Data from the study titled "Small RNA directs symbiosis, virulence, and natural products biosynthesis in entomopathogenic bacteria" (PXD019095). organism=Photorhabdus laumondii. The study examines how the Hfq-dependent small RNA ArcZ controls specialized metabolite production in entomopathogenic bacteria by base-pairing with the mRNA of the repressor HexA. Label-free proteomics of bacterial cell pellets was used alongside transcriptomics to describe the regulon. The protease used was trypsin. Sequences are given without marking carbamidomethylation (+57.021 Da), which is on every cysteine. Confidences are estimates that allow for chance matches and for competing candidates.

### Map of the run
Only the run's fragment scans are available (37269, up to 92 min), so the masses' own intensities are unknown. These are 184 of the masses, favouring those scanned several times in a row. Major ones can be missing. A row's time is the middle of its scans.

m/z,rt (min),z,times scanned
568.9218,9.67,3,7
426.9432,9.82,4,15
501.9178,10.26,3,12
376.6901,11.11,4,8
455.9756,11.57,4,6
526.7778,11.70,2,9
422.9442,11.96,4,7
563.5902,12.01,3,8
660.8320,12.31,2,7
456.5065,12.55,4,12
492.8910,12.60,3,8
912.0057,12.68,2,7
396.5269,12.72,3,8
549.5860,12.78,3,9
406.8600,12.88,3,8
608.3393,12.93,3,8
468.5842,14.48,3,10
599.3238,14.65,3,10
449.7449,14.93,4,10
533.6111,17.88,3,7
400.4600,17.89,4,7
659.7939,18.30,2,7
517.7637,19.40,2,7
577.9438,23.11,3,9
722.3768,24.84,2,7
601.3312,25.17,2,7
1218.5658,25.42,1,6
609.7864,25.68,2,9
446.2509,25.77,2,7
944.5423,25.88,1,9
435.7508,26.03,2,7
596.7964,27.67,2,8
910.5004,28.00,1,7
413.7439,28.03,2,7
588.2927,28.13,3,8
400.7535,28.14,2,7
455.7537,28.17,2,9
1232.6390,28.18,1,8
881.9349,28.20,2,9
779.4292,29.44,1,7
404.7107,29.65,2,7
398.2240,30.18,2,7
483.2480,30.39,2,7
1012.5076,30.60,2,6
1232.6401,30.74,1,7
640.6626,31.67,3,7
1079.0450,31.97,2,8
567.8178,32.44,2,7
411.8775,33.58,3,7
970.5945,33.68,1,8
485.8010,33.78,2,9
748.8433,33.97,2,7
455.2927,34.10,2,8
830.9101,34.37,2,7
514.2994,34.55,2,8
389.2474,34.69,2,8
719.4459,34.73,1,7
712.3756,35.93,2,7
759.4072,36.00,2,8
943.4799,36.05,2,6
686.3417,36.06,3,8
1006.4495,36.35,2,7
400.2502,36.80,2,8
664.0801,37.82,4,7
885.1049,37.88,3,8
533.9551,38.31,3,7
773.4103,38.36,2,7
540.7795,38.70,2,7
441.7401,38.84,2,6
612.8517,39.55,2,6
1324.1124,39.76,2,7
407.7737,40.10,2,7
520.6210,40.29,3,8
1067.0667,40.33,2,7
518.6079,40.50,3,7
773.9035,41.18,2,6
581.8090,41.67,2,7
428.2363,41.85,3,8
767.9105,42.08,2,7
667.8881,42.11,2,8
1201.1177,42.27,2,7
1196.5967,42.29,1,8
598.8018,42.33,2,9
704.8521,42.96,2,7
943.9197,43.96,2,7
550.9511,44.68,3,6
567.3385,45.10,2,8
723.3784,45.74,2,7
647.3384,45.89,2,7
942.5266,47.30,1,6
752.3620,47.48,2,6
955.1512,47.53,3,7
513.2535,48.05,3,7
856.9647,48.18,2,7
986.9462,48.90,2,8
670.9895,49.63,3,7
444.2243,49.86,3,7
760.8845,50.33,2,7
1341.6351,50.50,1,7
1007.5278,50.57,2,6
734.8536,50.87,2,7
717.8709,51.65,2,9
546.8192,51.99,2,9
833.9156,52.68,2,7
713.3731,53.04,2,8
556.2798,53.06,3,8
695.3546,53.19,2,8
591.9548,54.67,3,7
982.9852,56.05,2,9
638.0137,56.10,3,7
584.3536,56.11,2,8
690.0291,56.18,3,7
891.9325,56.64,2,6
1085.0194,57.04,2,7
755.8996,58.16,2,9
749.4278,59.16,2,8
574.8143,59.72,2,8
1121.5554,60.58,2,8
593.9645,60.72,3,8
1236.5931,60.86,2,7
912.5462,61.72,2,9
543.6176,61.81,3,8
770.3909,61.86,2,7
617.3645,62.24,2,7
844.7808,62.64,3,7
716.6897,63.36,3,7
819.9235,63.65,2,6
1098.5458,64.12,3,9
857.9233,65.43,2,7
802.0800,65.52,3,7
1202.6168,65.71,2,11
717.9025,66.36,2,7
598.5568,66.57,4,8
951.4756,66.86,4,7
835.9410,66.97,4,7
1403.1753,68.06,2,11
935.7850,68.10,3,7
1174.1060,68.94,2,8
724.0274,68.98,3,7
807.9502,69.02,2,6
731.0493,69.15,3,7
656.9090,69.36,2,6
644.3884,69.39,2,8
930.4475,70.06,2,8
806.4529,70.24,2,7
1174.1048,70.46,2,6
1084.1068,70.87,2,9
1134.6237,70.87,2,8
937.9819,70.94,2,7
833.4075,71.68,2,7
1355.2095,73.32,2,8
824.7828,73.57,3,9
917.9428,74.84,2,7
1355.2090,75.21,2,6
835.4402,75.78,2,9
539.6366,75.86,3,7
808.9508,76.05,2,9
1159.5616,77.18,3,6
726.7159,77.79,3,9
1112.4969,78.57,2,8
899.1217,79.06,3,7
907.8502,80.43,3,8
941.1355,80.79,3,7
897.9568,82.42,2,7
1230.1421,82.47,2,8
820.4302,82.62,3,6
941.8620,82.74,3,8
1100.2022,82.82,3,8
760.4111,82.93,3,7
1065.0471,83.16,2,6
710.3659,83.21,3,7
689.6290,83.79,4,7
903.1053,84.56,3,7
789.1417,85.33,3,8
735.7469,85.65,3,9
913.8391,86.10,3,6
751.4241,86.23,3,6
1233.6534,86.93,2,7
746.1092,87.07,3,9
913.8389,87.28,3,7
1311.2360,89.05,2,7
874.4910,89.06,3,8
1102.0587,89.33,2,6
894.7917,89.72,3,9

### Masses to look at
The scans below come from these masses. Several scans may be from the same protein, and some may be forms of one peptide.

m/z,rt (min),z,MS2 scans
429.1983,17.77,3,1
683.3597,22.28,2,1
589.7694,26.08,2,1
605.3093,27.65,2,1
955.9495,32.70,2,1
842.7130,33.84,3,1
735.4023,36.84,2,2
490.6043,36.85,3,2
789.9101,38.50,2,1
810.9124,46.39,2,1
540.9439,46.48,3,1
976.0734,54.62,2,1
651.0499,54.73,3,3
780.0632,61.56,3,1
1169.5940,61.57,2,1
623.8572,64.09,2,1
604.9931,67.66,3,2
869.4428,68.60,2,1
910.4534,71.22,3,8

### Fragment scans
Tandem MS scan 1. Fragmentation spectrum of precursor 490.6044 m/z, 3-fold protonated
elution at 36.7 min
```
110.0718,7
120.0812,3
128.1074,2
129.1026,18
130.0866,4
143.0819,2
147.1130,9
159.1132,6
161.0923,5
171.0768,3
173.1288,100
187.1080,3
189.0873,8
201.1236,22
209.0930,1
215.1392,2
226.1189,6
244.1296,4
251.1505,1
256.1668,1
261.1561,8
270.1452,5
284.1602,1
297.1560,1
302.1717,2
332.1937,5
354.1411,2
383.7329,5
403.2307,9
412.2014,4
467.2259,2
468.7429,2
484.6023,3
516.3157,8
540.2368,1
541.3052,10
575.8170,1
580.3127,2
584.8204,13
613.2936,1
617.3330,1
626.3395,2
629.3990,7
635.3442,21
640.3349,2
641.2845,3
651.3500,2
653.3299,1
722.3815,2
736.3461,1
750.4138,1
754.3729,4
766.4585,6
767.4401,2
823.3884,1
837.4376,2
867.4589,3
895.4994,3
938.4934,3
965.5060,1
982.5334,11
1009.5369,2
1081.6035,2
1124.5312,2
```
Rank 1: SLTSVSEHLLAANK (confidence 0.99)
Annotation: a2 = 173.1288 | b2 = 201.1236 | y12(2+) = 635.3442 | y1-H2O = 129.1026 | y11(2+) = 584.8204 | y9 = 982.5334 | y10(2+) = 541.3052 | y4 = 403.2307 | y1 = 147.1130 | int TS = 189.0873 | y5 = 516.3157 | y2 = 261.1561 | y6 = 629.3990 | imm. H = 110.0718 | y7 = 766.4585 | int SV-CO = 159.1132 | y3 = 332.1937 | y7(2+) = 383.7329 | int TS-CO = 161.0923 | y1-NH3 = 130.0866 | y2-NH3 = 244.1296 | b8-H2O(2+) = 412.2014 | int SV = 187.1080 | int TS-H2O = 171.0768 | y8 = 895.4994 | parent-H2O(3+) = 484.6023 | y12-H2O(2+) = 626.3395 | b3 = 302.1717 | y10 = 1081.6035 | int SEH = 354.1411 | int AA = 143.0819 | int SEHL = 467.2259 | b9-H2O(2+) = 468.7429 | int LT = 215.1392 | y11-H2O(2+) = 575.8170 | int HL = 251.1505 | int LAA = 256.1668 | b3-H2O = 284.1602 | y9-NH3 = 965.5060 | b8-H2O = 823.3884

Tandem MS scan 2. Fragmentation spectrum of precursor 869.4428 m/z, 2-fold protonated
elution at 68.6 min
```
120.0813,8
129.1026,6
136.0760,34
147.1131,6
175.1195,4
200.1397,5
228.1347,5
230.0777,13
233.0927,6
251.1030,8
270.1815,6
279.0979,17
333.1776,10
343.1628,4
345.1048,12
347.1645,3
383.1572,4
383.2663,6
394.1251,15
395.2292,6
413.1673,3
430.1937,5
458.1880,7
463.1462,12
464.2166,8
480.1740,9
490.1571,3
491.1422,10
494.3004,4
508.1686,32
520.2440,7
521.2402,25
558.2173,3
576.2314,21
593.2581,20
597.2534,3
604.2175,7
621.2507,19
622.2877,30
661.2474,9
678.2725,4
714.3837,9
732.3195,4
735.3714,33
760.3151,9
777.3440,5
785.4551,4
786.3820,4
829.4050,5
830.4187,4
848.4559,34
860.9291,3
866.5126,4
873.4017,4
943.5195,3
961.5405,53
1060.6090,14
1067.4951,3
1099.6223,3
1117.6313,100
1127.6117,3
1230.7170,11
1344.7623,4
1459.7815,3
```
Rank 1: YDDNIGVIILTGMGEK (confidence 0.99)
Annotation: y11 = 1117.6313 | y9 = 961.5405 | y8 = 848.4559 | imm. Y = 136.0760 | y7 = 735.3714 | b4 = 508.1686 | y6 = 622.2877 | y5 = 521.2402 | a5 = 593.2581 | b5 = 621.2507 | b2 = 279.0979 | b3 = 394.1251 | y10 = 1060.6090 | int DN = 230.0777 | int DDN = 345.1048 | y12 = 1230.7170 | y3 = 333.1776 | b4-NH3 = 491.1422 | b6-NH3 = 661.2474 | b7-NH3 = 760.3151 | a4 = 480.1740 | a2 = 251.1030 | y4 = 464.2166 | int DDNI = 458.1880 | int IGV = 270.1815 | int IGVI = 383.2663 | y1 = 147.1131 | y1-H2O = 129.1026 | int NI = 228.1347 | int NI-CO = 200.1397 | b7 = 777.3440 | b8-NH3 = 873.4017 | int DNI = 343.1628 | b6 = 678.2725 | y13 = 1344.7623 | y11-H2O = 1099.6223 | parent-NH3(2+) = 860.9291 | y14 = 1459.7815 | b4-H2O = 490.1571

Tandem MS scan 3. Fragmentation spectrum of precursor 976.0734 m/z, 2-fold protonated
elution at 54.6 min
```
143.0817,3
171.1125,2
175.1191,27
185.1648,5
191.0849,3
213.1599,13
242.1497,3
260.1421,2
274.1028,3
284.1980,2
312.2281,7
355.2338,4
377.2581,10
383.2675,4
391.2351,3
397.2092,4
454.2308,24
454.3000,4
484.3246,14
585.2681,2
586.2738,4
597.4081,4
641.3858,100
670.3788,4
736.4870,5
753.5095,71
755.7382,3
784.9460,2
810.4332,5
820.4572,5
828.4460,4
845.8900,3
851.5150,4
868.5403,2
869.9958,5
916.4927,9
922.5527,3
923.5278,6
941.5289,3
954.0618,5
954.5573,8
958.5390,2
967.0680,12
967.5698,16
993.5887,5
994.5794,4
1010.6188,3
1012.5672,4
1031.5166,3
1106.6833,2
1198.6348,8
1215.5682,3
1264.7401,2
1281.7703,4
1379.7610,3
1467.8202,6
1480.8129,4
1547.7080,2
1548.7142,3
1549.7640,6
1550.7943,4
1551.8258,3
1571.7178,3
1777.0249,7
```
Rank 1: VLVAATDGTLAADIRPLVR (confidence 0.99)
Annotation: y12(2+) = 641.3858 | y6 = 753.5095 | y1 = 175.1191 | parent-H2O(2+)+i = 967.5698 | y4 = 484.3246 | b2 = 213.1599 | parent-H2O(2+) = 967.0680 | b13 = 1198.6348 | b3 = 312.2281 | b18 = 1777.0249 | b10-H2O = 923.5278 | b15 = 1467.8202 | a2 = 185.1648 | b9-H2O = 810.4332 | y17(2+) = 869.9958 | y6-NH3 = 736.4870 | y9-NH3 = 993.5887 | y16(2+) = 820.4572 | b7 = 670.3788 | int LVAA = 355.2338 | b11 = 1012.5672 | b4 = 383.2675 | y12 = 1281.7703 | y14-NH3 = 1480.8129 | b9 = 828.4460 | y9-NH3+i = 994.5794 | y7-NH3 = 851.5150 | b5 = 454.3000 | int VAA = 242.1497 | b10 = 941.5289 | y8-NH3 = 922.5527 | y9 = 1010.6188 | y13-NH3 = 1379.7610 | int TDG = 274.1028 | int AA = 143.0817 | int LVA = 284.1980 | y7 = 868.5403 | y12-NH3 = 1264.7401 | int VA = 171.1125 | y15(2+) = 784.9460

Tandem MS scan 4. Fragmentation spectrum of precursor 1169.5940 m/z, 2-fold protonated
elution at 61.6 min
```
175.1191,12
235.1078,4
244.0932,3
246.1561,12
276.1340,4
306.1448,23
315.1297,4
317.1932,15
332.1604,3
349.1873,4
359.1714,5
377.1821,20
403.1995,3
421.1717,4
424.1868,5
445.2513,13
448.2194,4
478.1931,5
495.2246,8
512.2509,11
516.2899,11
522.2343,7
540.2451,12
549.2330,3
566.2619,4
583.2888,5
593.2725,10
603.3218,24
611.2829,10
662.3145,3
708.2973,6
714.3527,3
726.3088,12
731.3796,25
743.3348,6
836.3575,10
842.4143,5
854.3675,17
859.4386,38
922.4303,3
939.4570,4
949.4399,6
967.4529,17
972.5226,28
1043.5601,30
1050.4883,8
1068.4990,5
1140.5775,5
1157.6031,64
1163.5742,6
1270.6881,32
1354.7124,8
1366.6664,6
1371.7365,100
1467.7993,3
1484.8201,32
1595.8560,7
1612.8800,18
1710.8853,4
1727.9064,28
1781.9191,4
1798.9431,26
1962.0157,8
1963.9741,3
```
Rank 1: TGFAYADQITLNALQQSAQAAR (confidence 0.99)
Annotation: y13 = 1371.7365 | y11 = 1157.6031 | y8 = 859.4386 | y14 = 1484.8201 | y12 = 1270.6881 | y10 = 1043.5601 | y16 = 1727.9064 | y9 = 972.5226 | y17 = 1798.9431 | y7 = 731.3796 | y6 = 603.3218 | b3 = 306.1448 | b4 = 377.1821 | y15 = 1612.8800 | b9 = 967.4529 | b8 = 854.3675 | y3 = 317.1932 | y4 = 445.2513 | b7 = 726.3088 | y1 = 175.1191 | b5 = 540.2451 | y2 = 246.1561 | a5 = 512.2509 | y5 = 516.2899 | b6 = 611.2829 | b8-H2O = 836.3575 | b6-H2O = 593.2725 | y13-NH3 = 1354.7124 | b10-H2O = 1050.4883 | y18 = 1962.0157 | y15-NH3 = 1595.8560 | b5-H2O = 522.2343 | b9-H2O = 949.4399 | b7-H2O = 708.2973 | b13 = 1366.6664 | b11-H2O = 1163.5742 | b10 = 1068.4990 | a6 = 583.2888 | b4-H2O = 359.1714 | y11-NH3 = 1140.5775 | y8-NH3 = 842.4143 | int YADQ = 478.1931 | int ADQ = 315.1297 | int AY = 235.1078 | y16-NH3 = 1710.8853 | y17-NH3 = 1781.9191 | a9 = 939.4570 | int AYAD = 421.1717 | a4 = 349.1873 | int GFA = 276.1340 | y14-NH3 = 1467.7993 | int DQ = 244.0932 | y7-NH3 = 714.3527

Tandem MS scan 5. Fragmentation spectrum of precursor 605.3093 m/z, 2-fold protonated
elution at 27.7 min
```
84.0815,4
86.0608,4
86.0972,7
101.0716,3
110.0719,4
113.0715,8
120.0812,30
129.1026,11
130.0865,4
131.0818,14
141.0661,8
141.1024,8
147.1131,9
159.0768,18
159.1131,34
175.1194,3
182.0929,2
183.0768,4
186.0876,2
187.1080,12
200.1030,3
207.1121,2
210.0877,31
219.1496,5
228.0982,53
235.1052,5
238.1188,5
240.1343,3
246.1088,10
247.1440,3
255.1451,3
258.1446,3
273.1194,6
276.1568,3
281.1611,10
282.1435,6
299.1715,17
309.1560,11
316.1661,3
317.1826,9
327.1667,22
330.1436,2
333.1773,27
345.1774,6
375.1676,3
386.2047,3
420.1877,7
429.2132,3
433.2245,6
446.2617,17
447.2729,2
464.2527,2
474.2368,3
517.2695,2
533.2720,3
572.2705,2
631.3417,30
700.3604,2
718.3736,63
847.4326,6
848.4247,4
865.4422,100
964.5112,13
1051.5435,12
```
Rank 1: GTSVFSGQIGEK (confidence 0.99)
Annotation: y8 = 865.4422 | y7 = 718.3736 | b3-H2O = 228.0982 | int SV-CO = 159.1131 | imm. F = 120.0812 | y6 = 631.3417 | y3 = 333.1773 | b4-H2O = 327.1667 | b2 = 159.0768 | int GQI = 299.1715 | y4 = 446.2617 | a2 = 131.0818 | y9 = 964.5112 | int SV = 187.1080 | y10 = 1051.5435 | y1-H2O = 129.1026 | b3 = 246.1088 | y1 = 147.1131 | a4 = 317.1826 | b2-H2O = 141.0661 | int FSGQ = 420.1877 | imm. L/I = 86.0972 | y8(2+) = 433.2245 | int SGQ = 273.1194 | y8-H2O = 847.4326 | b4 = 345.1774 | int VF-CO = 219.1496 | int FS = 235.1052 | imm. K-NH3 = 84.0815 | y8-H2O+i = 848.4247 | y1-NH3 = 130.0865 | imm. Q = 101.0716 | b5-H2O = 474.2368 | y2 = 276.1568 | y2-H2O = 258.1446 | int VF = 247.1440 | int SGQI = 386.2047 | y10-H2O(2+) = 517.2695 | int GQ = 186.0876 | int FS-CO = 207.1121 | y7-H2O = 700.3604 | y4+i = 447.2729

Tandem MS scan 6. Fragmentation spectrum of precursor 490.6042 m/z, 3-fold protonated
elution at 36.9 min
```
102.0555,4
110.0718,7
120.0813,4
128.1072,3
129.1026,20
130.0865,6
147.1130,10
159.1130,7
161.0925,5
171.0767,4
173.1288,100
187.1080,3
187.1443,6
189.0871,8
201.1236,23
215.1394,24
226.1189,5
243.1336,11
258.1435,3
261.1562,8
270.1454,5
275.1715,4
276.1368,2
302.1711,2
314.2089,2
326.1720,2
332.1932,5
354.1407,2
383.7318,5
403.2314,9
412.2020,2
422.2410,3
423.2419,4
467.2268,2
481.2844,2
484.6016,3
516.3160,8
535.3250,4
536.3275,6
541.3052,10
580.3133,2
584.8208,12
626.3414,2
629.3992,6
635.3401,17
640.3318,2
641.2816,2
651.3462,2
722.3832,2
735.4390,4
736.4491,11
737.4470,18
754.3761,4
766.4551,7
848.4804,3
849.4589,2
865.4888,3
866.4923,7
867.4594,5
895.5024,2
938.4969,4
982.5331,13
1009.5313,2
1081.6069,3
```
Same precursor as scan 1 and at about the same time. The peaks in common include scan 1's y7, y7(2+), y8, y9, y10, y10(2+), y11(2+) and y12(2+).
Rank 1: SLTSVSEHLLAANK (confidence 0.99)
Annotation: a2 = 173.1288 | int LT = 215.1394 | b2 = 201.1236 | y1-H2O = 129.1026 | y12(2+) = 635.3401 | y9 = 982.5331 | y11(2+) = 584.8208 | y1 = 147.1130 | y10(2+) = 541.3052 | y4 = 403.2314 | y5 = 516.3160 | int TS = 189.0871 | y2 = 261.1562 | imm. H = 110.0718 | y7 = 766.4551 | int SV-CO = 159.1130 | y6 = 629.3992 | int LT-CO = 187.1443 | y1-NH3 = 130.0865 | y3 = 332.1932 | int TS-CO = 161.0925 | y7(2+) = 383.7318 | int TS-H2O = 171.0767 | imm. E = 102.0555 | parent-H2O(3+) = 484.6016 | int SV = 187.1080 | y10 = 1081.6069 | y8 = 895.5024 | b8-H2O(2+) = 412.2020 | b3 = 302.1711 | y12-H2O(2+) = 626.3414 | int SEHL = 467.2268 | int SEH = 354.1407

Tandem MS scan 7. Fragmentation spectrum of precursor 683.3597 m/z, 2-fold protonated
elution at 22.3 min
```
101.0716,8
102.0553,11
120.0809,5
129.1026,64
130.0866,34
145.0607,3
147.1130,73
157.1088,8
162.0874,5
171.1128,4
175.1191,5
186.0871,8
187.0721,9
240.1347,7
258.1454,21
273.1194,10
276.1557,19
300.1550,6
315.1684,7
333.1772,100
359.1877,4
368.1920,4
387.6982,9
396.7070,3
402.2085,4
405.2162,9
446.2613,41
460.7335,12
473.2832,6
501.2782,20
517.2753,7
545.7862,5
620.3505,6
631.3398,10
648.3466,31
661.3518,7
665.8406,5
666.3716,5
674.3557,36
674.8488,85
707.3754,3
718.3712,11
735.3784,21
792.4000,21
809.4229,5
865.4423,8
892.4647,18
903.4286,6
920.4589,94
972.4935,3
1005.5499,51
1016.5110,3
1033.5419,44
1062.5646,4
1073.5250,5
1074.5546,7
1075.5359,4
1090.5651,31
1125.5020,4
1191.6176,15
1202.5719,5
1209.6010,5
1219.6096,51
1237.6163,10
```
Compared with scan 5, the neutral mass is about 156.10 Da heavier. The peaks in common include that scan's y1, y2, y3, y4, y6, y7 and y8. Moved by the same mass: scan 5's b3 to 402.2085 (b4 here), b4 to 501.2782 (b5 here).
Rank 1: RGTSVFSGQIGEK (confidence 0.99)
Annotation: y3 = 333.1772 | b9 = 920.4589 | parent-NH3(2+) = 674.8488 | y1 = 147.1130 | y1-H2O = 129.1026 | b12 = 1219.6096 | a10 = 1005.5499 | b10 = 1033.5419 | y4 = 446.2613 | parent-H2O(2+) = 674.3557 | y1-NH3 = 130.0866 | b11 = 1090.5651 | b6 = 648.3466 | b7 = 735.3784 | y2-H2O = 258.1454 | b8 = 792.4000 | b5 = 501.2782 | y2 = 276.1557 | a9 = 892.4647 | a12 = 1191.6176 | b9(2+) = 460.7335 | y7 = 718.3712 | imm. E = 102.0553 | int SGQ = 273.1194 | y6 = 631.3398 | int GE = 187.0721 | b8-H2O(2+) = 387.6982 | imm. Q = 101.0716 | y8 = 865.4423 | int GQ = 186.0871 | y3-H2O = 315.1684 | b10(2+) = 517.2753 | int IGE = 300.1550 | a6 = 620.3505 | a5 = 473.2832 | b9-NH3 = 903.4286 | imm. F = 120.0809 | y12 = 1209.6010 | b12-NH3 = 1202.5719 | b11(2+) = 545.7862 | b4 = 402.2085 | int IG = 171.1128 | b7(2+) = 368.1920 | b7-H2O(2+) = 359.1877 | a11 = 1062.5646 | a7 = 707.3754 | b10-NH3 = 1016.5110 | int SG = 145.0607 | b8(2+) = 396.7070

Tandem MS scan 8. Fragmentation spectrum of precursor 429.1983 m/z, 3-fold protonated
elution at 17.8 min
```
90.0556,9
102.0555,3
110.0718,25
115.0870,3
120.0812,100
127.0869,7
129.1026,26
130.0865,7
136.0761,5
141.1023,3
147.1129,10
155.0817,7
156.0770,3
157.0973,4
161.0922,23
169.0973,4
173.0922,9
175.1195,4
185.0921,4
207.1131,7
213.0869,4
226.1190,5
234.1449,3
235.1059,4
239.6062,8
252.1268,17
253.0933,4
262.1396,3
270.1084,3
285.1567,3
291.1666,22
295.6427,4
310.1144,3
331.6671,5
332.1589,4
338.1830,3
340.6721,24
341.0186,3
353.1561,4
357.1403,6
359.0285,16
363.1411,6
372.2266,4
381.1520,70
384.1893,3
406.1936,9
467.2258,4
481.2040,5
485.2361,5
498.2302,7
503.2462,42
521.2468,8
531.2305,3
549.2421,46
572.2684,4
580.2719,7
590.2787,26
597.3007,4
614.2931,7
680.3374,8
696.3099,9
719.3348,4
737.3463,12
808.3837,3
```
Rank 1: none found

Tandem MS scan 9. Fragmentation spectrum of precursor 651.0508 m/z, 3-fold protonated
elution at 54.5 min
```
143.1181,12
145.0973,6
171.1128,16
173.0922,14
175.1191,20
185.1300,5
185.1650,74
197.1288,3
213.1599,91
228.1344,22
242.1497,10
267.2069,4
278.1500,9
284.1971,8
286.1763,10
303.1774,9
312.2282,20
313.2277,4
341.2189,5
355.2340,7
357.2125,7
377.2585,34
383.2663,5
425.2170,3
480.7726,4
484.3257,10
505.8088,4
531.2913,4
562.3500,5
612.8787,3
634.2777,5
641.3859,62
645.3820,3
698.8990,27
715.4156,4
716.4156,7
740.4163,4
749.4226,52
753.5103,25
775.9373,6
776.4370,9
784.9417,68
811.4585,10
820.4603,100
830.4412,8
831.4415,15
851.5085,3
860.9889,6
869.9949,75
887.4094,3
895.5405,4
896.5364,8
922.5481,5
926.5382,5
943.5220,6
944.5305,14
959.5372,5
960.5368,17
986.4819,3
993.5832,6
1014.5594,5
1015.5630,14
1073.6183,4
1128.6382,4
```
The same neutral mass as scan 3, in a different charge state and at about the same time. Recurring here: that scan's b4, y1, y4, y6, y12(2+), y15(2+), y16(2+) and y17(2+).
Rank 1: VLVAATDGTLAADIRPLVR (confidence 0.99)
Annotation: y16(2+) = 820.4603 | b2 = 213.1599 | y17(2+) = 869.9949 | a2 = 185.1650 | y15(2+) = 784.9417 | y12(2+) = 641.3859 | y14(2+) = 749.4226 | y6(2+) = 377.2585 | y13(2+) = 698.8990 | y6 = 753.5103 | y1 = 175.1191 | b3 = 312.2282 | int VA = 171.1128 | int AT = 173.0922 | int VA-CO = 143.1181 | y16-H2O(2+) = 811.4585 | int TLA = 286.1763 | y4 = 484.3257 | int VAA = 242.1497 | y15-H2O(2+)+i = 776.4370 | int LVA = 284.1971 | int TLAA = 357.2125 | int LVAA = 355.2340 | int AT-CO = 145.0973 | y15-H2O(2+) = 775.9373 | y9-NH3 = 993.5832 | y17-H2O(2+) = 860.9889 | b4 = 383.2663 | y10(2+) = 562.3500 | int LA = 185.1300 | y18(2+) = 926.5382 | y8-NH3 = 922.5481 | b3+i = 313.2277 | y9(2+) = 505.8088 | y14-H2O(2+) = 740.4163 | y7-NH3 = 851.5085 | y11(2+) = 612.8787

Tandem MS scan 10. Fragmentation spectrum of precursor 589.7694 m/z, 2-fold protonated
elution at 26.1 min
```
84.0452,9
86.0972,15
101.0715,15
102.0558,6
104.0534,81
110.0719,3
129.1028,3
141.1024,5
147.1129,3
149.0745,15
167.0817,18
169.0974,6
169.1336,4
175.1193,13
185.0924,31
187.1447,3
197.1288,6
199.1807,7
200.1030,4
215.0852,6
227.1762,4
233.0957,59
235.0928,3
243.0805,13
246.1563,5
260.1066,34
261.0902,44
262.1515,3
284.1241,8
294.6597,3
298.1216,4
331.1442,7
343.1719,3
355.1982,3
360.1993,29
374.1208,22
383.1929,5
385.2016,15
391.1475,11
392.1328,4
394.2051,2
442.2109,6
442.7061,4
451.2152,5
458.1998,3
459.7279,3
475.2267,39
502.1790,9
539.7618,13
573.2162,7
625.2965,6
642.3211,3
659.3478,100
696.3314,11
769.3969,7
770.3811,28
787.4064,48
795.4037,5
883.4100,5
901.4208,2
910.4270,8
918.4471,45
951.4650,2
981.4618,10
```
Rank 1: EMMQALDNAR (confidence 0.99)
Annotation: y6 = 659.3478 | imm. M = 104.0534 | a2 = 233.0957 | y7 = 787.4064 | y8 = 918.4471 | b2 = 261.0902 | y4 = 475.2267 | int MQ = 260.1066 | y3 = 360.1993 | y7-NH3 = 770.3811 | b3-H2O = 374.1208 | imm. L/I = 86.0972 | y7-H2O(2+) = 385.2016 | imm. Q = 101.0715 | b2-H2O = 243.0805 | y1 = 175.1193 | int MMQ = 391.1475 | b4-H2O = 502.1790 | imm. E-H2O = 84.0452 | b5-H2O = 573.2162 | y7-H2O = 769.3969 | int MQA = 331.1442 | a1 = 102.0558 | y2 = 246.1563 | y8-NH3(2+) = 451.2152 | b3 = 392.1328 | int QA = 200.1030 | y3-NH3 = 343.1719 | y8(2+) = 459.7279 | y6-NH3 = 642.3211 | y4-NH3 = 458.1998 | y5(2+) = 294.6597 | y8-NH3 = 901.4208 | y7(2+) = 394.2051

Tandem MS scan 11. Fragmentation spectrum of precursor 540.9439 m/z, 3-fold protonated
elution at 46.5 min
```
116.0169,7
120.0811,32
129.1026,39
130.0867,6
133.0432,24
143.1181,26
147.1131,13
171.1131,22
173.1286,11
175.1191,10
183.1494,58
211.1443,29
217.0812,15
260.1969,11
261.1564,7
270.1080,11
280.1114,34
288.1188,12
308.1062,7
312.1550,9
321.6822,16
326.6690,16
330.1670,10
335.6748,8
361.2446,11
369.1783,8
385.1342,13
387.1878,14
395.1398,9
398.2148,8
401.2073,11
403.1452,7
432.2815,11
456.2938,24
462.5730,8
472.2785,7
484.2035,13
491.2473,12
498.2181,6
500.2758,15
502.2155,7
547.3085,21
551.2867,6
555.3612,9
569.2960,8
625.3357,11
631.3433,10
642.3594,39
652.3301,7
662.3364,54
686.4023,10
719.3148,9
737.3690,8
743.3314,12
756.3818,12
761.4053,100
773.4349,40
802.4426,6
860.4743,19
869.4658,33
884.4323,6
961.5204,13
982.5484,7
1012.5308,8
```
Rank 1: VASELCTVVDDATIK (confidence 0.99)
Annotation: y7 = 761.4053 | y6 = 662.3364 | y1-H2O = 129.1026 | a2 = 143.1181 | imm. C(cam) = 133.0432 | b2 = 171.1131 | y5 = 547.3085 | y8 = 860.4743 | b5 = 500.2758 | b4 = 387.1878 | y9 = 961.5204 | y1 = 147.1131 | int ASE = 288.1188 | y4 = 432.2815 | int ASEL = 401.2073 | int ASE-H2O = 270.1080 | y3 = 361.2446 | y2 = 260.1969 | int SEL = 330.1670 | int SEL-H2O = 312.1550 | b4-H2O = 369.1783 | int DDAT = 403.1452 | a5 = 472.2785 | y1-NH3 = 130.0867

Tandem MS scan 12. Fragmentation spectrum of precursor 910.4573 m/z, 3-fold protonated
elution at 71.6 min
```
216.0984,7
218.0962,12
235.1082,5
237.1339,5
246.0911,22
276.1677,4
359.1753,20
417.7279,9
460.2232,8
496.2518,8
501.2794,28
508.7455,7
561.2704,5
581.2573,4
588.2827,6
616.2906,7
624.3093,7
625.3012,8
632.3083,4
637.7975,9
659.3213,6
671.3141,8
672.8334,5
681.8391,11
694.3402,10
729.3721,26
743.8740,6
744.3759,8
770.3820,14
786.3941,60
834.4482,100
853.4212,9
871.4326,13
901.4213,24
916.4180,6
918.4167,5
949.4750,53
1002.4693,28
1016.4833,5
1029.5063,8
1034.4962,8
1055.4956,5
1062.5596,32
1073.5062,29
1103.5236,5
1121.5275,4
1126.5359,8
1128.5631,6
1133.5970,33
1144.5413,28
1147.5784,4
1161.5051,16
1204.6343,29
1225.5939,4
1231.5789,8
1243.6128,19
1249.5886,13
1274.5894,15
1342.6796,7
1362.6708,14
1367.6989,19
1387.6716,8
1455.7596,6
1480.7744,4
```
Rank 1: VHTFGEVTYSQLYAAIDPLQSFSR (confidence 0.99)
Annotation: y7 = 834.4482 | y8 = 949.4750 | y10 = 1133.5970 | y9 = 1062.5596 | y11 = 1204.6343 | y12 = 1367.6989 | b7 = 770.3820 | b12 = 1362.6708 | b11 = 1249.5886 | b8 = 871.4326 | b12(2+) = 681.8391 | b8-H2O = 853.4212 | y7(2+) = 417.7279 | b11-H2O = 1231.5789 | b6 = 671.3141 | y4 = 496.2518 | b11(2+) = 625.3012 | b9 = 1034.4962 | b11-H2O(2+) = 616.2906 | y5 = 624.3093 | int SQ = 216.0984 | b9-H2O(2+) = 508.7455 | b9-H2O = 1016.4833 | b12-H2O(2+) = 672.8334 | int YA = 235.1082 | b2 = 237.1339 | b10(2+) = 561.2704 | b10-H2O = 1103.5236 | y13 = 1480.7744 | b10 = 1121.5275
Looks chimeric with: NMITGAAQMDGAILVVAATDGPMPQTR (3+), giving b2 = 246.0911 | y2 = 276.1677 | b3 = 359.1753 | b4 = 460.2232 | y4 = 501.2794 | b6 = 588.2827 | b7 = 659.3213 | y6 = 729.3721 | y7 = 786.3941 | y8 = 901.4213 | b9 = 918.4167 | y9 = 1002.4693 | y10 = 1073.5062 | y11 = 1144.5413 | b12 = 1161.5051 | y12 = 1243.6128 | b13 = 1274.5894 | y13 = 1342.6796 | b14 = 1387.6716 | y14 = 1455.7596

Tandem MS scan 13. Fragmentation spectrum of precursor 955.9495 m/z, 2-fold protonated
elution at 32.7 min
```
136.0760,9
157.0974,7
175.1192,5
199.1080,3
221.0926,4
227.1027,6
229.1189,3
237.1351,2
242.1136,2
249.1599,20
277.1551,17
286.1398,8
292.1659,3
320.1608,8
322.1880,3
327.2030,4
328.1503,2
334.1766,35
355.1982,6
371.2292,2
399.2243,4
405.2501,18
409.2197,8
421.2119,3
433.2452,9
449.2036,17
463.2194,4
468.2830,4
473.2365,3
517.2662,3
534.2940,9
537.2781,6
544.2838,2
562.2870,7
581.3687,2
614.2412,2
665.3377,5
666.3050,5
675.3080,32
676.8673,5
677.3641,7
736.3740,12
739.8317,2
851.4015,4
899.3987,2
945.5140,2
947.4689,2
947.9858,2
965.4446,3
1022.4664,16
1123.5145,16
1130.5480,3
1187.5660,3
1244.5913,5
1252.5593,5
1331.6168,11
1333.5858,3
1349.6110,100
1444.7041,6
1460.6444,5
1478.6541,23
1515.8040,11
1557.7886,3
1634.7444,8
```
Rank 1: IYGVEPETGNDAQQSFR (confidence 0.99)
Annotation: y12 = 1349.6110 | b3 = 334.1766 | y12(2+) = 675.3080 | y13 = 1478.6541 | a2 = 249.1599 | a4 = 405.2501 | int YGVE = 449.2036 | b2 = 277.1551 | y10 = 1123.5145 | y9 = 1022.4664 | y6 = 736.3740 | a5 = 534.2940 | imm. Y = 136.0760 | b4 = 433.2452 | y15 = 1634.7444 | int YGV = 320.1608 | int GVE = 286.1398 | y3 = 409.2197 | b5 = 562.2870 | int GV = 157.0974 | y4 = 537.2781 | int EP = 227.1027 | y1 = 175.1192 | y12-H2O(2+) = 666.3050 | y13-H2O = 1460.6444 | y11 = 1252.5593 | y5 = 665.3377 | int YG = 221.0926 | y7 = 851.4015 | y8 = 965.4446 | y2 = 322.1880 | int EP-CO = 199.1080 | int VE = 229.1189 | int PETGND = 614.2412 | int PET = 328.1503 | y13(2+) = 739.8317 | y16(2+) = 899.3987

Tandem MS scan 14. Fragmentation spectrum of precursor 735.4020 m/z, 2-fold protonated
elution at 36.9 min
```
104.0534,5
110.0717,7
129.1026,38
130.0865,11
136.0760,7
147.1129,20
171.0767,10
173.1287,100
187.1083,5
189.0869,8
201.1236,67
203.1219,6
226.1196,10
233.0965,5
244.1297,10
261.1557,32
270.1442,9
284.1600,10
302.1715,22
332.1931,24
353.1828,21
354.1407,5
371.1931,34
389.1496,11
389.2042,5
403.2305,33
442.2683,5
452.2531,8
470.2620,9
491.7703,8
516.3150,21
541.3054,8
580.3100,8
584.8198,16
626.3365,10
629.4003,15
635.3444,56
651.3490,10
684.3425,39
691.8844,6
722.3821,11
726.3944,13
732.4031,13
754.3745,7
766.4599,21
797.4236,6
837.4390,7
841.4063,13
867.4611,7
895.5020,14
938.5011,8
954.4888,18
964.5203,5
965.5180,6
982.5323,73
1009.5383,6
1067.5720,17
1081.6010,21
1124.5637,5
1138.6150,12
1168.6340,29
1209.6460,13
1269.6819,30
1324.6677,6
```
Same neutral mass as scan 6, at another charge and at about the same time. Shared peaks include that scan's y6, y7, y8, y9, y10, y10(2+), y11(2+) and y12(2+).
Rank 1: SLTSVSEHLLAANK (confidence 0.99)
Annotation: a2 = 173.1287 | y9 = 982.5323 | b2 = 201.1236 | y12(2+) = 635.3444 | y1-H2O = 129.1026 | b4-H2O = 371.1931 | y4 = 403.2305 | y2 = 261.1557 | y12 = 1269.6819 | y11 = 1168.6340 | y3 = 332.1931 | b3 = 302.1715 | y7 = 766.4599 | y10 = 1081.6010 | y5 = 516.3150 | y1 = 147.1129 | b9 = 954.4888 | b10 = 1067.5720 | y11(2+) = 584.8198 | y6 = 629.4003 | y8 = 895.5020 | parent-H2O(2+) = 726.3944 | b12 = 1209.6460 | b8 = 841.4063 | b11 = 1138.6150 | y1-NH3 = 130.0865 | b3-H2O = 284.1600 | y2-NH3 = 244.1297 | int TS-H2O = 171.0767 | y12-H2O(2+) = 626.3365 | b5-H2O = 470.2620 | y9(2+) = 491.7703 | int TS = 189.0869 | y10(2+) = 541.3054 | imm. H = 110.0717 | y13(2+) = 691.8844 | y9-H2O+i = 965.5180 | int SEH = 354.1407 | b4 = 389.2042 | int SV = 187.1083 | y9-H2O = 964.5203

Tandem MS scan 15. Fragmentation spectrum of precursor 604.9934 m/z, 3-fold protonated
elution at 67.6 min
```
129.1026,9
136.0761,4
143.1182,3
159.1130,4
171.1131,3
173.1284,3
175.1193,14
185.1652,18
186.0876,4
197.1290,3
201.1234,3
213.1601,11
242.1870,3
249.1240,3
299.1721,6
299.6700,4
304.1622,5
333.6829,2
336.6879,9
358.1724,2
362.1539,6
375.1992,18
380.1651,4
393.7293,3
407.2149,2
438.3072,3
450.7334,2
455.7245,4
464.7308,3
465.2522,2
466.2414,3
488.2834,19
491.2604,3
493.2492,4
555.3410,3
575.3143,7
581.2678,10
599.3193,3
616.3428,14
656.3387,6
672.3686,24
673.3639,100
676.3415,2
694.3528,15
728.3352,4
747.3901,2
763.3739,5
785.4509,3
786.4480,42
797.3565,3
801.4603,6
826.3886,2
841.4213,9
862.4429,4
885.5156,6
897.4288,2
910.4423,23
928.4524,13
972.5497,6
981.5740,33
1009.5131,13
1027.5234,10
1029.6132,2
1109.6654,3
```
Rank 1: LSHQDLFSVLGQLAER (confidence 0.99)
Annotation: y6 = 673.3639 | y7 = 786.4480 | b8-H2O = 910.4423 | y4 = 488.2834 | int VL-CO = 185.1652 | y3 = 375.1992 | b6 = 694.3528 | y1 = 175.1193 | y5 = 616.3428 | b8 = 928.4524 | b9-H2O = 1009.5131 | int VL = 213.1601 | b9 = 1027.5234 | b5 = 581.2678 | b7 = 841.4213 | y6-NH3 = 656.3387 | y9 = 972.5497 | y8 = 885.5156 | int LGQ = 299.1721 | y2 = 304.1622 | int GQ = 186.0876 | y5-H2O(2+) = 299.6700 | b8-H2O(2+) = 455.7245 | int LG = 171.1131 | b8(2+) = 464.7308 | b11(2+) = 599.3193 | a2 = 173.1284 | int LG-CO = 143.1182 | y7(2+) = 393.7293 | b2 = 201.1234 | b4 = 466.2414 | b6-H2O = 676.3415 | y3-NH3 = 358.1724

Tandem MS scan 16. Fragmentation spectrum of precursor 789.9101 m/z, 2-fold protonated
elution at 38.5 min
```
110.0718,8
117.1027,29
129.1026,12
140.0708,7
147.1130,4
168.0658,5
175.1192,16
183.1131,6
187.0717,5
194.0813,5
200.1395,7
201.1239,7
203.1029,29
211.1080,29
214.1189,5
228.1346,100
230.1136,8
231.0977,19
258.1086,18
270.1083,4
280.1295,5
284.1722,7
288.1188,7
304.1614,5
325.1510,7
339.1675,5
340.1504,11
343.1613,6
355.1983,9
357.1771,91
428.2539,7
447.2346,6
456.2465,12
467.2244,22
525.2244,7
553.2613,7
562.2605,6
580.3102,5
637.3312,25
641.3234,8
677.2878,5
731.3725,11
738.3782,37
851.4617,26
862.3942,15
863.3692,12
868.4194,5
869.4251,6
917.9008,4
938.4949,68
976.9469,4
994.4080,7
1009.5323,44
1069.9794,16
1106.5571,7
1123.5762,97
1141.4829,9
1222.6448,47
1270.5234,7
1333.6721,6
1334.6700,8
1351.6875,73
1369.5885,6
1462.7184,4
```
Rank 1: VQEVNASLTGIYER (confidence 0.99)
Annotation: b2 = 228.1346 | y10 = 1123.5762 | b3 = 357.1771 | y12 = 1351.6875 | y8 = 938.4949 | y11 = 1222.6448 | y9 = 1009.5323 | y6 = 738.3782 | b2-NH3 = 211.1080 | y7 = 851.4617 | y5 = 637.3312 | y3 = 467.2244 | int QE = 258.1086 | y1 = 175.1192 | b4 = 456.2465 | y13-H2O(2+) = 731.3725 | b3-NH3 = 340.1504 | b6 = 641.3234 | int QE-CO = 230.1136 | y12-NH3 = 1334.6700 | y10-NH3 = 1106.5571 | int SL = 201.1239 | int EVN-H2O = 325.1510 | b5-NH3 = 553.2613 | a2 = 200.1395 | a4 = 428.2539 | int EVN = 343.1613 | y12-H2O = 1333.6721 | int SL-H2O = 183.1131 | y2 = 304.1614 | b3-H2O = 339.1675 | y4 = 580.3102 | int VN = 214.1189 | y13-NH3 = 1462.7184
Looks chimeric with: TEGETQPEKVEFMWDDYHK (3+), giving y1 = 147.1130 | b2 = 231.0977 | y2 = 284.1722 | b3 = 288.1188 | y3 = 447.2346 | y4 = 562.2605 | y5 = 677.2878 | y6 = 863.3692 | y7 = 994.4080 | y8 = 1141.4829 | y9 = 1270.5234 | y10 = 1369.5885

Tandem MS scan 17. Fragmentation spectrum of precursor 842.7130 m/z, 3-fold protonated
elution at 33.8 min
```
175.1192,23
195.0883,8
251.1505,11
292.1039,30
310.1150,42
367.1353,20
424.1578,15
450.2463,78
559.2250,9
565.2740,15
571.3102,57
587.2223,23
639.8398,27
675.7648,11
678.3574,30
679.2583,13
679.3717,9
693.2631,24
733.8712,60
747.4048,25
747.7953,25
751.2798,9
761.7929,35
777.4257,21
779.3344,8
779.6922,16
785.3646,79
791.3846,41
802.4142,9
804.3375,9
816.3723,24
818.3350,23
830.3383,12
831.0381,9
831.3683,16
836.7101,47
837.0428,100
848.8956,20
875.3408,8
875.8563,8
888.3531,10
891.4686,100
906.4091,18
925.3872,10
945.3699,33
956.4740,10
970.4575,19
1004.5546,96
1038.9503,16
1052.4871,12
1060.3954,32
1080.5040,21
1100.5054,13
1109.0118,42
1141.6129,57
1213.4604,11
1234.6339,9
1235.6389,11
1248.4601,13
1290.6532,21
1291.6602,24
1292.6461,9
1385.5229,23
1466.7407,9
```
Rank 1: GDHGGYKDDN[+0.9840]GMHHLNVLDFQR (confidence 0.99)
Annotation: y7 = 891.4686 | parent-NH3(3+) = 837.0428 | y8 = 1004.5546 | y20(3+) = 785.3646 | y3 = 450.2463 | y12(2+) = 733.8712 | y9(2+) = 571.3102 | y9 = 1141.6129 | parent-H2O(3+) = 836.7101 | b3 = 310.1150 | y19(2+) = 1109.0118 | y13(2+) = 791.3846 | b14(2+) = 761.7929 | b9 = 945.3699 | b10 = 1060.3954 | y5 = 678.3574 | b3-H2O = 292.1039 | y10(2+) = 639.8398 | b13(2+) = 693.2631 | b13 = 1385.5229 | b15(2+) = 818.3350 | b6 = 587.2223 | y1 = 175.1192 | y6 = 777.4257 | y18(2+) = 1080.5040 | b4 = 367.1353 | y14(2+) = 848.8956 | y16(2+) = 970.4575 | y15(2+) = 906.4091 | b19(2+) = 1038.9503 | b5 = 424.1578 | y4 = 565.2740 | b12 = 1248.4601 | y19-NH3(2+) = 1100.5054 | b8 = 830.3383 | int HL = 251.1505 | a6 = 559.2250 | y12 = 1466.7407 | y5+i = 679.3717 | int HG = 195.0883

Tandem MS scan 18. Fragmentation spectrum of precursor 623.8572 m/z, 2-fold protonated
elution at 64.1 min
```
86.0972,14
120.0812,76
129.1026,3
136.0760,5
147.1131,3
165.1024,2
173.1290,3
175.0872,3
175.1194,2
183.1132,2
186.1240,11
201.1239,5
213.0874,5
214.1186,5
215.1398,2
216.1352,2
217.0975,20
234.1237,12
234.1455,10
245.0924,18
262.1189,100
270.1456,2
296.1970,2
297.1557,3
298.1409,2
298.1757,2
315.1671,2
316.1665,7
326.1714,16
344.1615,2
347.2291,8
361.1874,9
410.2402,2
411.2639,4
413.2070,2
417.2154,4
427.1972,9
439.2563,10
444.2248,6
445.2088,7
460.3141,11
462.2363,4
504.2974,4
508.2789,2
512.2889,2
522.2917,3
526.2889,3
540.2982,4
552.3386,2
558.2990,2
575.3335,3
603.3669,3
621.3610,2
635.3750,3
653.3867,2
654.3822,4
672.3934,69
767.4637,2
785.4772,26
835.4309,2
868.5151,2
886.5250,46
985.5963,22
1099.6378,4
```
Rank 1: FNVTLPDLLSK (confidence 0.99)
Annotation: b2 = 262.1189 | imm. F = 120.0812 | y8 = 886.5250 | y7 = 785.4772 | y9 = 985.5963 | b2-NH3 = 245.0924 | int LPD = 326.1714 | imm. L/I = 86.0972 | a2 = 234.1237 | y4 = 460.3141 | int NV-CO = 186.1240 | int LPDL = 439.2563 | y2 = 234.1455 | b3 = 361.1874 | y3 = 347.2291 | b4-NH3 = 445.2088 | b4-H2O = 444.2248 | int VT = 201.1239 | int NV = 214.1186 | int PD = 213.0874 | y10 = 1099.6378 | int VTLP = 411.2639 | b4 = 462.2363 | y1 = 147.1131 | int PDLLS = 526.2889 | int NVT-H2O = 297.1557 | int VT-CO = 173.1290 | y1-H2O = 129.1026 | b3-NH3 = 344.1615 | b5-NH3 = 558.2990 | int TL = 215.1398 | int VT-H2O = 183.1132 | y2-H2O = 216.1352 | y8-H2O = 868.5151 | y7-H2O = 767.4637 | int NVT = 315.1671

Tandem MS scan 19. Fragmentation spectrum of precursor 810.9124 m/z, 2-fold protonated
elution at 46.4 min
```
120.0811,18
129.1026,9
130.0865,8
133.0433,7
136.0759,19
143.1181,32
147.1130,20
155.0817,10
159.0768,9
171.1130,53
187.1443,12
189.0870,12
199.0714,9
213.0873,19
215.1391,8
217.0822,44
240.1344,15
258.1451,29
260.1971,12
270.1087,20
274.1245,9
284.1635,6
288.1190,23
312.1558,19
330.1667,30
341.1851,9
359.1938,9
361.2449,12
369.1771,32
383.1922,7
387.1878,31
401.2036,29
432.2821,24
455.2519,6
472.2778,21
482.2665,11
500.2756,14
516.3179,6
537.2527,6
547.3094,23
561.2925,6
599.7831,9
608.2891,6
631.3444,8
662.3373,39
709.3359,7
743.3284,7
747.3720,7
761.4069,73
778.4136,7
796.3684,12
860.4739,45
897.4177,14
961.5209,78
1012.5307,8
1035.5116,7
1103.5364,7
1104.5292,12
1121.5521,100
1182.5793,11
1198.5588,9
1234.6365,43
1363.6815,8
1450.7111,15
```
Same neutral mass as scan 11, at another charge and at about the same time. The peaks in common include that scan's y2, y3, y4, y5, y6, y7, y8 and y9.
Rank 1: VASELCTVVDDATIK (confidence 0.99)
Annotation: y10 = 1121.5521 | y9 = 961.5209 | y7 = 761.4069 | b2 = 171.1130 | y8 = 860.4739 | int SE = 217.0822 | y11 = 1234.6365 | y6 = 662.3373 | a2 = 143.1181 | b4-H2O = 369.1771 | b4 = 387.1878 | int SEL = 330.1667 | int ASEL = 401.2036 | b3 = 258.1451 | y4 = 432.2821 | int ASE = 288.1190 | y5 = 547.3094 | a5 = 472.2778 | int ASE-H2O = 270.1087 | y1 = 147.1130 | int SEL-H2O = 312.1558 | y13 = 1450.7111 | b3-H2O = 240.1344 | b5 = 500.2756 | y3 = 361.2449 | y10-NH3 = 1104.5292 | int TI-CO = 187.1443 | y2 = 260.1971 | int SE-CO = 189.0870 | b5-H2O = 482.2665 | y1-H2O = 129.1026 | int AS = 159.0768 | int LC = 274.1245 | int SE-H2O = 199.0714 | a4 = 359.1938 | y12 = 1363.6815 | int TI = 215.1391 | y1-NH3 = 130.0865 | imm. C(cam) = 133.0433 | y10-H2O = 1103.5364

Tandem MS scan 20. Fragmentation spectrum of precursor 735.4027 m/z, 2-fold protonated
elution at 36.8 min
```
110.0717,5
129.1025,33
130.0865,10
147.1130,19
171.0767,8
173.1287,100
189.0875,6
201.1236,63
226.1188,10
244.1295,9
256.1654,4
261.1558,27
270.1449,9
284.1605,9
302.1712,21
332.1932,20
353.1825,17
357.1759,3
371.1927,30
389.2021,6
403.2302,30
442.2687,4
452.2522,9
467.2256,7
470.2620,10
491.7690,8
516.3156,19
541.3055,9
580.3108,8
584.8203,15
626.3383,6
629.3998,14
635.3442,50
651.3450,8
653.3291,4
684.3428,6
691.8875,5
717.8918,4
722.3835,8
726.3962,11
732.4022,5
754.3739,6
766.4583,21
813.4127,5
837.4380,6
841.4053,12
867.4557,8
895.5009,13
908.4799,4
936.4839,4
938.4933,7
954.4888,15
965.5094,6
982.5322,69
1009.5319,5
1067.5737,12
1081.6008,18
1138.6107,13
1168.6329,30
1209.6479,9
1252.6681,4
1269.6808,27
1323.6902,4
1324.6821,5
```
The same neutral mass as scan 6, in a different charge state and at about the same time. The peaks in common include that scan's y6, y7, y8, y9, y10, y10(2+), y11(2+) and y12(2+).
Rank 1: SLTSVSEHLLAANK (confidence 0.99)
Annotation: a2 = 173.1287 | y9 = 982.5322 | b2 = 201.1236 | y12(2+) = 635.3442 | y1-H2O = 129.1025 | b4-H2O = 371.1927 | y4 = 403.2302 | y11 = 1168.6329 | y12 = 1269.6808 | y2 = 261.1558 | b3 = 302.1712 | y7 = 766.4583 | y3 = 332.1932 | y5 = 516.3156 | y1 = 147.1130 | y10 = 1081.6008 | b9 = 954.4888 | y11(2+) = 584.8203 | y6 = 629.3998 | y8 = 895.5009 | b11 = 1138.6107 | b10 = 1067.5737 | b8 = 841.4053 | parent-H2O(2+) = 726.3962 | b5-H2O = 470.2620 | y1-NH3 = 130.0865 | y10(2+) = 541.3055 | b3-H2O = 284.1605 | y2-NH3 = 244.1295 | b12 = 1209.6479 | int TS-H2O = 171.0767 | y9(2+) = 491.7690 | int SEHL = 467.2256 | int TS = 189.0875 | y12-H2O(2+) = 626.3383 | b4 = 389.2021 | y9-NH3 = 965.5094 | y13(2+) = 691.8875 | b13+i = 1324.6821 | imm. H = 110.0717 | a8 = 813.4127 | b13 = 1323.6902 | int LAA = 256.1654 | b9-H2O = 936.4839

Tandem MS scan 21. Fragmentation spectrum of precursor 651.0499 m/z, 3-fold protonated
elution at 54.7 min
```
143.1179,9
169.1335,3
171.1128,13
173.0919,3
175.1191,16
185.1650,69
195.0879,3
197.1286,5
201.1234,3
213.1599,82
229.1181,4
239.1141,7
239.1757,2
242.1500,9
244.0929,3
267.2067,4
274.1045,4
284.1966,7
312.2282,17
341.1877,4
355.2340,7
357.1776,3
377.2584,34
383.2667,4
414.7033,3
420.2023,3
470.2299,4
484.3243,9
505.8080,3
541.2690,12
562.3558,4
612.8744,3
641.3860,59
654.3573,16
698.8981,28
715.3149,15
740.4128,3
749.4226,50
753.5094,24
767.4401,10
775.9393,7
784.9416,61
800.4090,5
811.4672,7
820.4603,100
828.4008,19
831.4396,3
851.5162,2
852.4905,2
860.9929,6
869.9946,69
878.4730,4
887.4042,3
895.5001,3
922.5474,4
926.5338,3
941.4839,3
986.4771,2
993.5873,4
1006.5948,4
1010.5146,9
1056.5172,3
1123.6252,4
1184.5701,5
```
The same precursor as scan 9 and at about the same time. Shared peaks include that scan's y11(2+), y12(2+), y13(2+), y14(2+), y15(2+), y16(2+), y17(2+) and y18(2+).
Rank 1: VLVAATDGTLAADIRPLVR (confidence 0.99)
Annotation: y16(2+) = 820.4603 | b2 = 213.1599 | y17(2+) = 869.9946 | a2 = 185.1650 | y15(2+) = 784.9416 | y12(2+) = 641.3860 | y14(2+) = 749.4226 | y6(2+) = 377.2584 | y13(2+) = 698.8981 | y6 = 753.5094 | b3 = 312.2282 | y1 = 175.1191 | int VA = 171.1128 | y4 = 484.3243 | int VAA = 242.1500 | int VA-CO = 143.1179 | int LVA = 284.1966 | y15-H2O(2+) = 775.9393 | int LVAA = 355.2340 | y17-H2O(2+) = 860.9929 | y8-NH3 = 922.5474 | y9-NH3 = 993.5873 | b4 = 383.2667 | int TDG = 274.1045 | y10(2+) = 562.3558 | int DI = 229.1181 | y18(2+) = 926.5338 | int AT = 173.0919 | int DI-CO = 201.1234 | y11(2+) = 612.8744 | y9(2+) = 505.8080 | y14-H2O(2+) = 740.4128 | y7-NH3 = 851.5162

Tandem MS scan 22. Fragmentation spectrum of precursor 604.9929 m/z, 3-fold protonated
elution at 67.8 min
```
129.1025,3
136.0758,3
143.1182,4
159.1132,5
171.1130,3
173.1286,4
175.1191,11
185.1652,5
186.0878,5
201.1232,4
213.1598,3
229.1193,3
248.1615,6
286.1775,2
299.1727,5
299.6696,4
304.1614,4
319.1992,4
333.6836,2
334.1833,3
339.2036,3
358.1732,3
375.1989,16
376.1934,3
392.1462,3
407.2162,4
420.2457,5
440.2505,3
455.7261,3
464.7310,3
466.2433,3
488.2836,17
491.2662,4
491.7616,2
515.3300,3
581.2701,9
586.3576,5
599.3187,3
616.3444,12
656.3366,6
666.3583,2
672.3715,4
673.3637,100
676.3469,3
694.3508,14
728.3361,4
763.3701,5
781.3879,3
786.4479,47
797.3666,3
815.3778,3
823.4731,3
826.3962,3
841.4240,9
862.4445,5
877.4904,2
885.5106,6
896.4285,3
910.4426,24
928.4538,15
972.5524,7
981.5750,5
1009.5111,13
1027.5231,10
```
The same precursor as scan 15 and at about the same time. The peaks in common include that scan's y2, y3, y4, y5, y6, y7, y8 and y9.
Rank 1: LSHQDLFSVLGQLAER (confidence 0.99)
Annotation: y6 = 673.3637 | y7 = 786.4479 | b8-H2O = 910.4426 | y4 = 488.2836 | y3 = 375.1989 | b8 = 928.4538 | b6 = 694.3508 | b9-H2O = 1009.5111 | y5 = 616.3444 | y1 = 175.1191 | b9 = 1027.5231 | b5 = 581.2701 | b7 = 841.4240 | y9 = 972.5524 | y8 = 885.5106 | y6-NH3 = 656.3366 | int VL-CO = 185.1652 | int LGQ = 299.1727 | int GQ = 186.0878 | a2 = 173.1286 | y2 = 304.1614 | int LG-CO = 143.1182 | b2 = 201.1232 | y5-H2O(2+) = 299.6696 | int LG = 171.1130 | b8(2+) = 464.7310 | b8-H2O(2+) = 455.7261 | y3-NH3 = 358.1732 | b4 = 466.2433 | int DLF = 376.1934 | b6-H2O = 676.3469 | b11(2+) = 599.3187 | int DL = 229.1193 | int VL = 213.1598 | a6 = 666.3583

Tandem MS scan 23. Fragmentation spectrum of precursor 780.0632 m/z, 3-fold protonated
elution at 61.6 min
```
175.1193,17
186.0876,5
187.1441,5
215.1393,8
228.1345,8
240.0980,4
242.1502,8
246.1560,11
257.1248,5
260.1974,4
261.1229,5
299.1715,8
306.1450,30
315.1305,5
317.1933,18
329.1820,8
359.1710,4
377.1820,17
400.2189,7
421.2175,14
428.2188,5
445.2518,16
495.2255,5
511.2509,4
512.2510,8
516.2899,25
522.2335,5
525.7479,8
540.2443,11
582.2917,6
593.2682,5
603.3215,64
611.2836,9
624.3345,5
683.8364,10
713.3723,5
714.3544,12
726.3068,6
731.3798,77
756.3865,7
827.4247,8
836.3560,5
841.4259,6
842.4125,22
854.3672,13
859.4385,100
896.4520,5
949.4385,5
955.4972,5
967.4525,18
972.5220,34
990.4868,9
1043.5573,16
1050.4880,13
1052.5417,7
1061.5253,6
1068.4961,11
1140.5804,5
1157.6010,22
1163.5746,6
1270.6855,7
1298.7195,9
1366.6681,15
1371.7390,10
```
Same neutral mass as scan 4, at another charge and at about the same time. Recurring here: that scan's y6, y7, y8, y9, y10, y11, y12 and y13.
Rank 1: TGFAYADQITLNALQQSAQAAR (confidence 0.99)
Annotation: y8 = 859.4385 | y7 = 731.3798 | y6 = 603.3215 | y9 = 972.5220 | b3 = 306.1450 | y5 = 516.2899 | y8-NH3 = 842.4125 | y11 = 1157.6010 | b9 = 967.4525 | y3 = 317.1933 | b4 = 377.1820 | y1 = 175.1193 | y10 = 1043.5573 | y4 = 445.2518 | b13 = 1366.6681 | y8-H2O(2+) = 421.2175 | b8 = 854.3672 | b10-H2O = 1050.4880 | y7-NH3 = 714.3544 | b5 = 540.2443 | y2 = 246.1560 | b10 = 1068.4961 | y13 = 1371.7390 | b6 = 611.2836 | int LNA = 299.1715 | int IT = 215.1393 | int QI = 242.1502 | int TLN = 329.1820 | int LN = 228.1345 | a5 = 512.2510 | int TLNA = 400.2189 | y12 = 1270.6855 | y8-H2O = 841.4259 | b7 = 726.3068 | b11-H2O = 1163.5746 | b5-H2O = 522.2335 | int ADQ = 315.1305 | int IT-CO = 187.1441 | y11-NH3 = 1140.5804 | y7-H2O = 713.3723 | b8-H2O = 836.3560 | int QQ = 257.1248 | int ADQI = 428.2188 | b6-H2O = 593.2682 | int NA = 186.0876 | b9-H2O = 949.4385 | y9-NH3 = 955.4972 | b4-H2O = 359.1710

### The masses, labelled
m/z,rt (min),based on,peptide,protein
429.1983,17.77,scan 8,unlabelled,-
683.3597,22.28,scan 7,RGTSVFSGQIGEK,tldD
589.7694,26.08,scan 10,EMMQALDNAR,menB
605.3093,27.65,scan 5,GTSVFSGQIGEK,tldD
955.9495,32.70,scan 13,IYGVEPETGNDAQQSFR,L-threonine dehydratase catabolic TdcB (A0A6L9JR38)
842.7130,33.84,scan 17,GDHGGYKDDN[+0.9840]GMHHLNVLDFQR,menB
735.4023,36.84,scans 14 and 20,SLTSVSEHLLAANK,tldD
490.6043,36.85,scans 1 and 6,SLTSVSEHLLAANK,tldD
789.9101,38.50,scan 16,VQEVNASLTGIYER,tldD
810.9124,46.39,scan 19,VASELCTVVDDATIK,tldD
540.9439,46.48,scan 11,VASELCTVVDDATIK,tldD
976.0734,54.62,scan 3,VLVAATDGTLAADIRPLVR,tldD
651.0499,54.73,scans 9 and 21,VLVAATDGTLAADIRPLVR,tldD
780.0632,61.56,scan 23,TGFAYADQITLNALQQSAQAAR,tldD
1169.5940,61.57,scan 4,TGFAYADQITLNALQQSAQAAR,tldD
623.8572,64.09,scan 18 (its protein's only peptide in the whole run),FNVTLPDLLSK,Photorhabdus luminescens subsp. laumondii TTO1 complete genome segment 9/17 (Q7N448) (rests on one peptide)
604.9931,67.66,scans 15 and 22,LSHQDLFSVLGQLAER,tldD
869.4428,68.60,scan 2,YDDNIGVIILTGMGEK,menB
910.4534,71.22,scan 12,VHTFGEVTYSQLYAAIDPLQSFSR,tldD

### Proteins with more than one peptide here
- Scans 1, 3, 4, 5, 6, 7, 9, 11, 12, 14, 15, 16, 19, 20, 21, 22 and 23: 9 peptides of Metalloprotease TldD (tldD, A0A6L9JU71). These scans cover residues 2-31, 76-97, 108-131, 152-184 and 276-303 of its 481 residues.
- Scans 2, 10 and 17: 3 peptides of 1,4-dihydroxy-2-naphthoyl-CoA synthase (menB, A0A6L9JM58). These scans cover residues 55-80 and 92-113 of its 285 residues.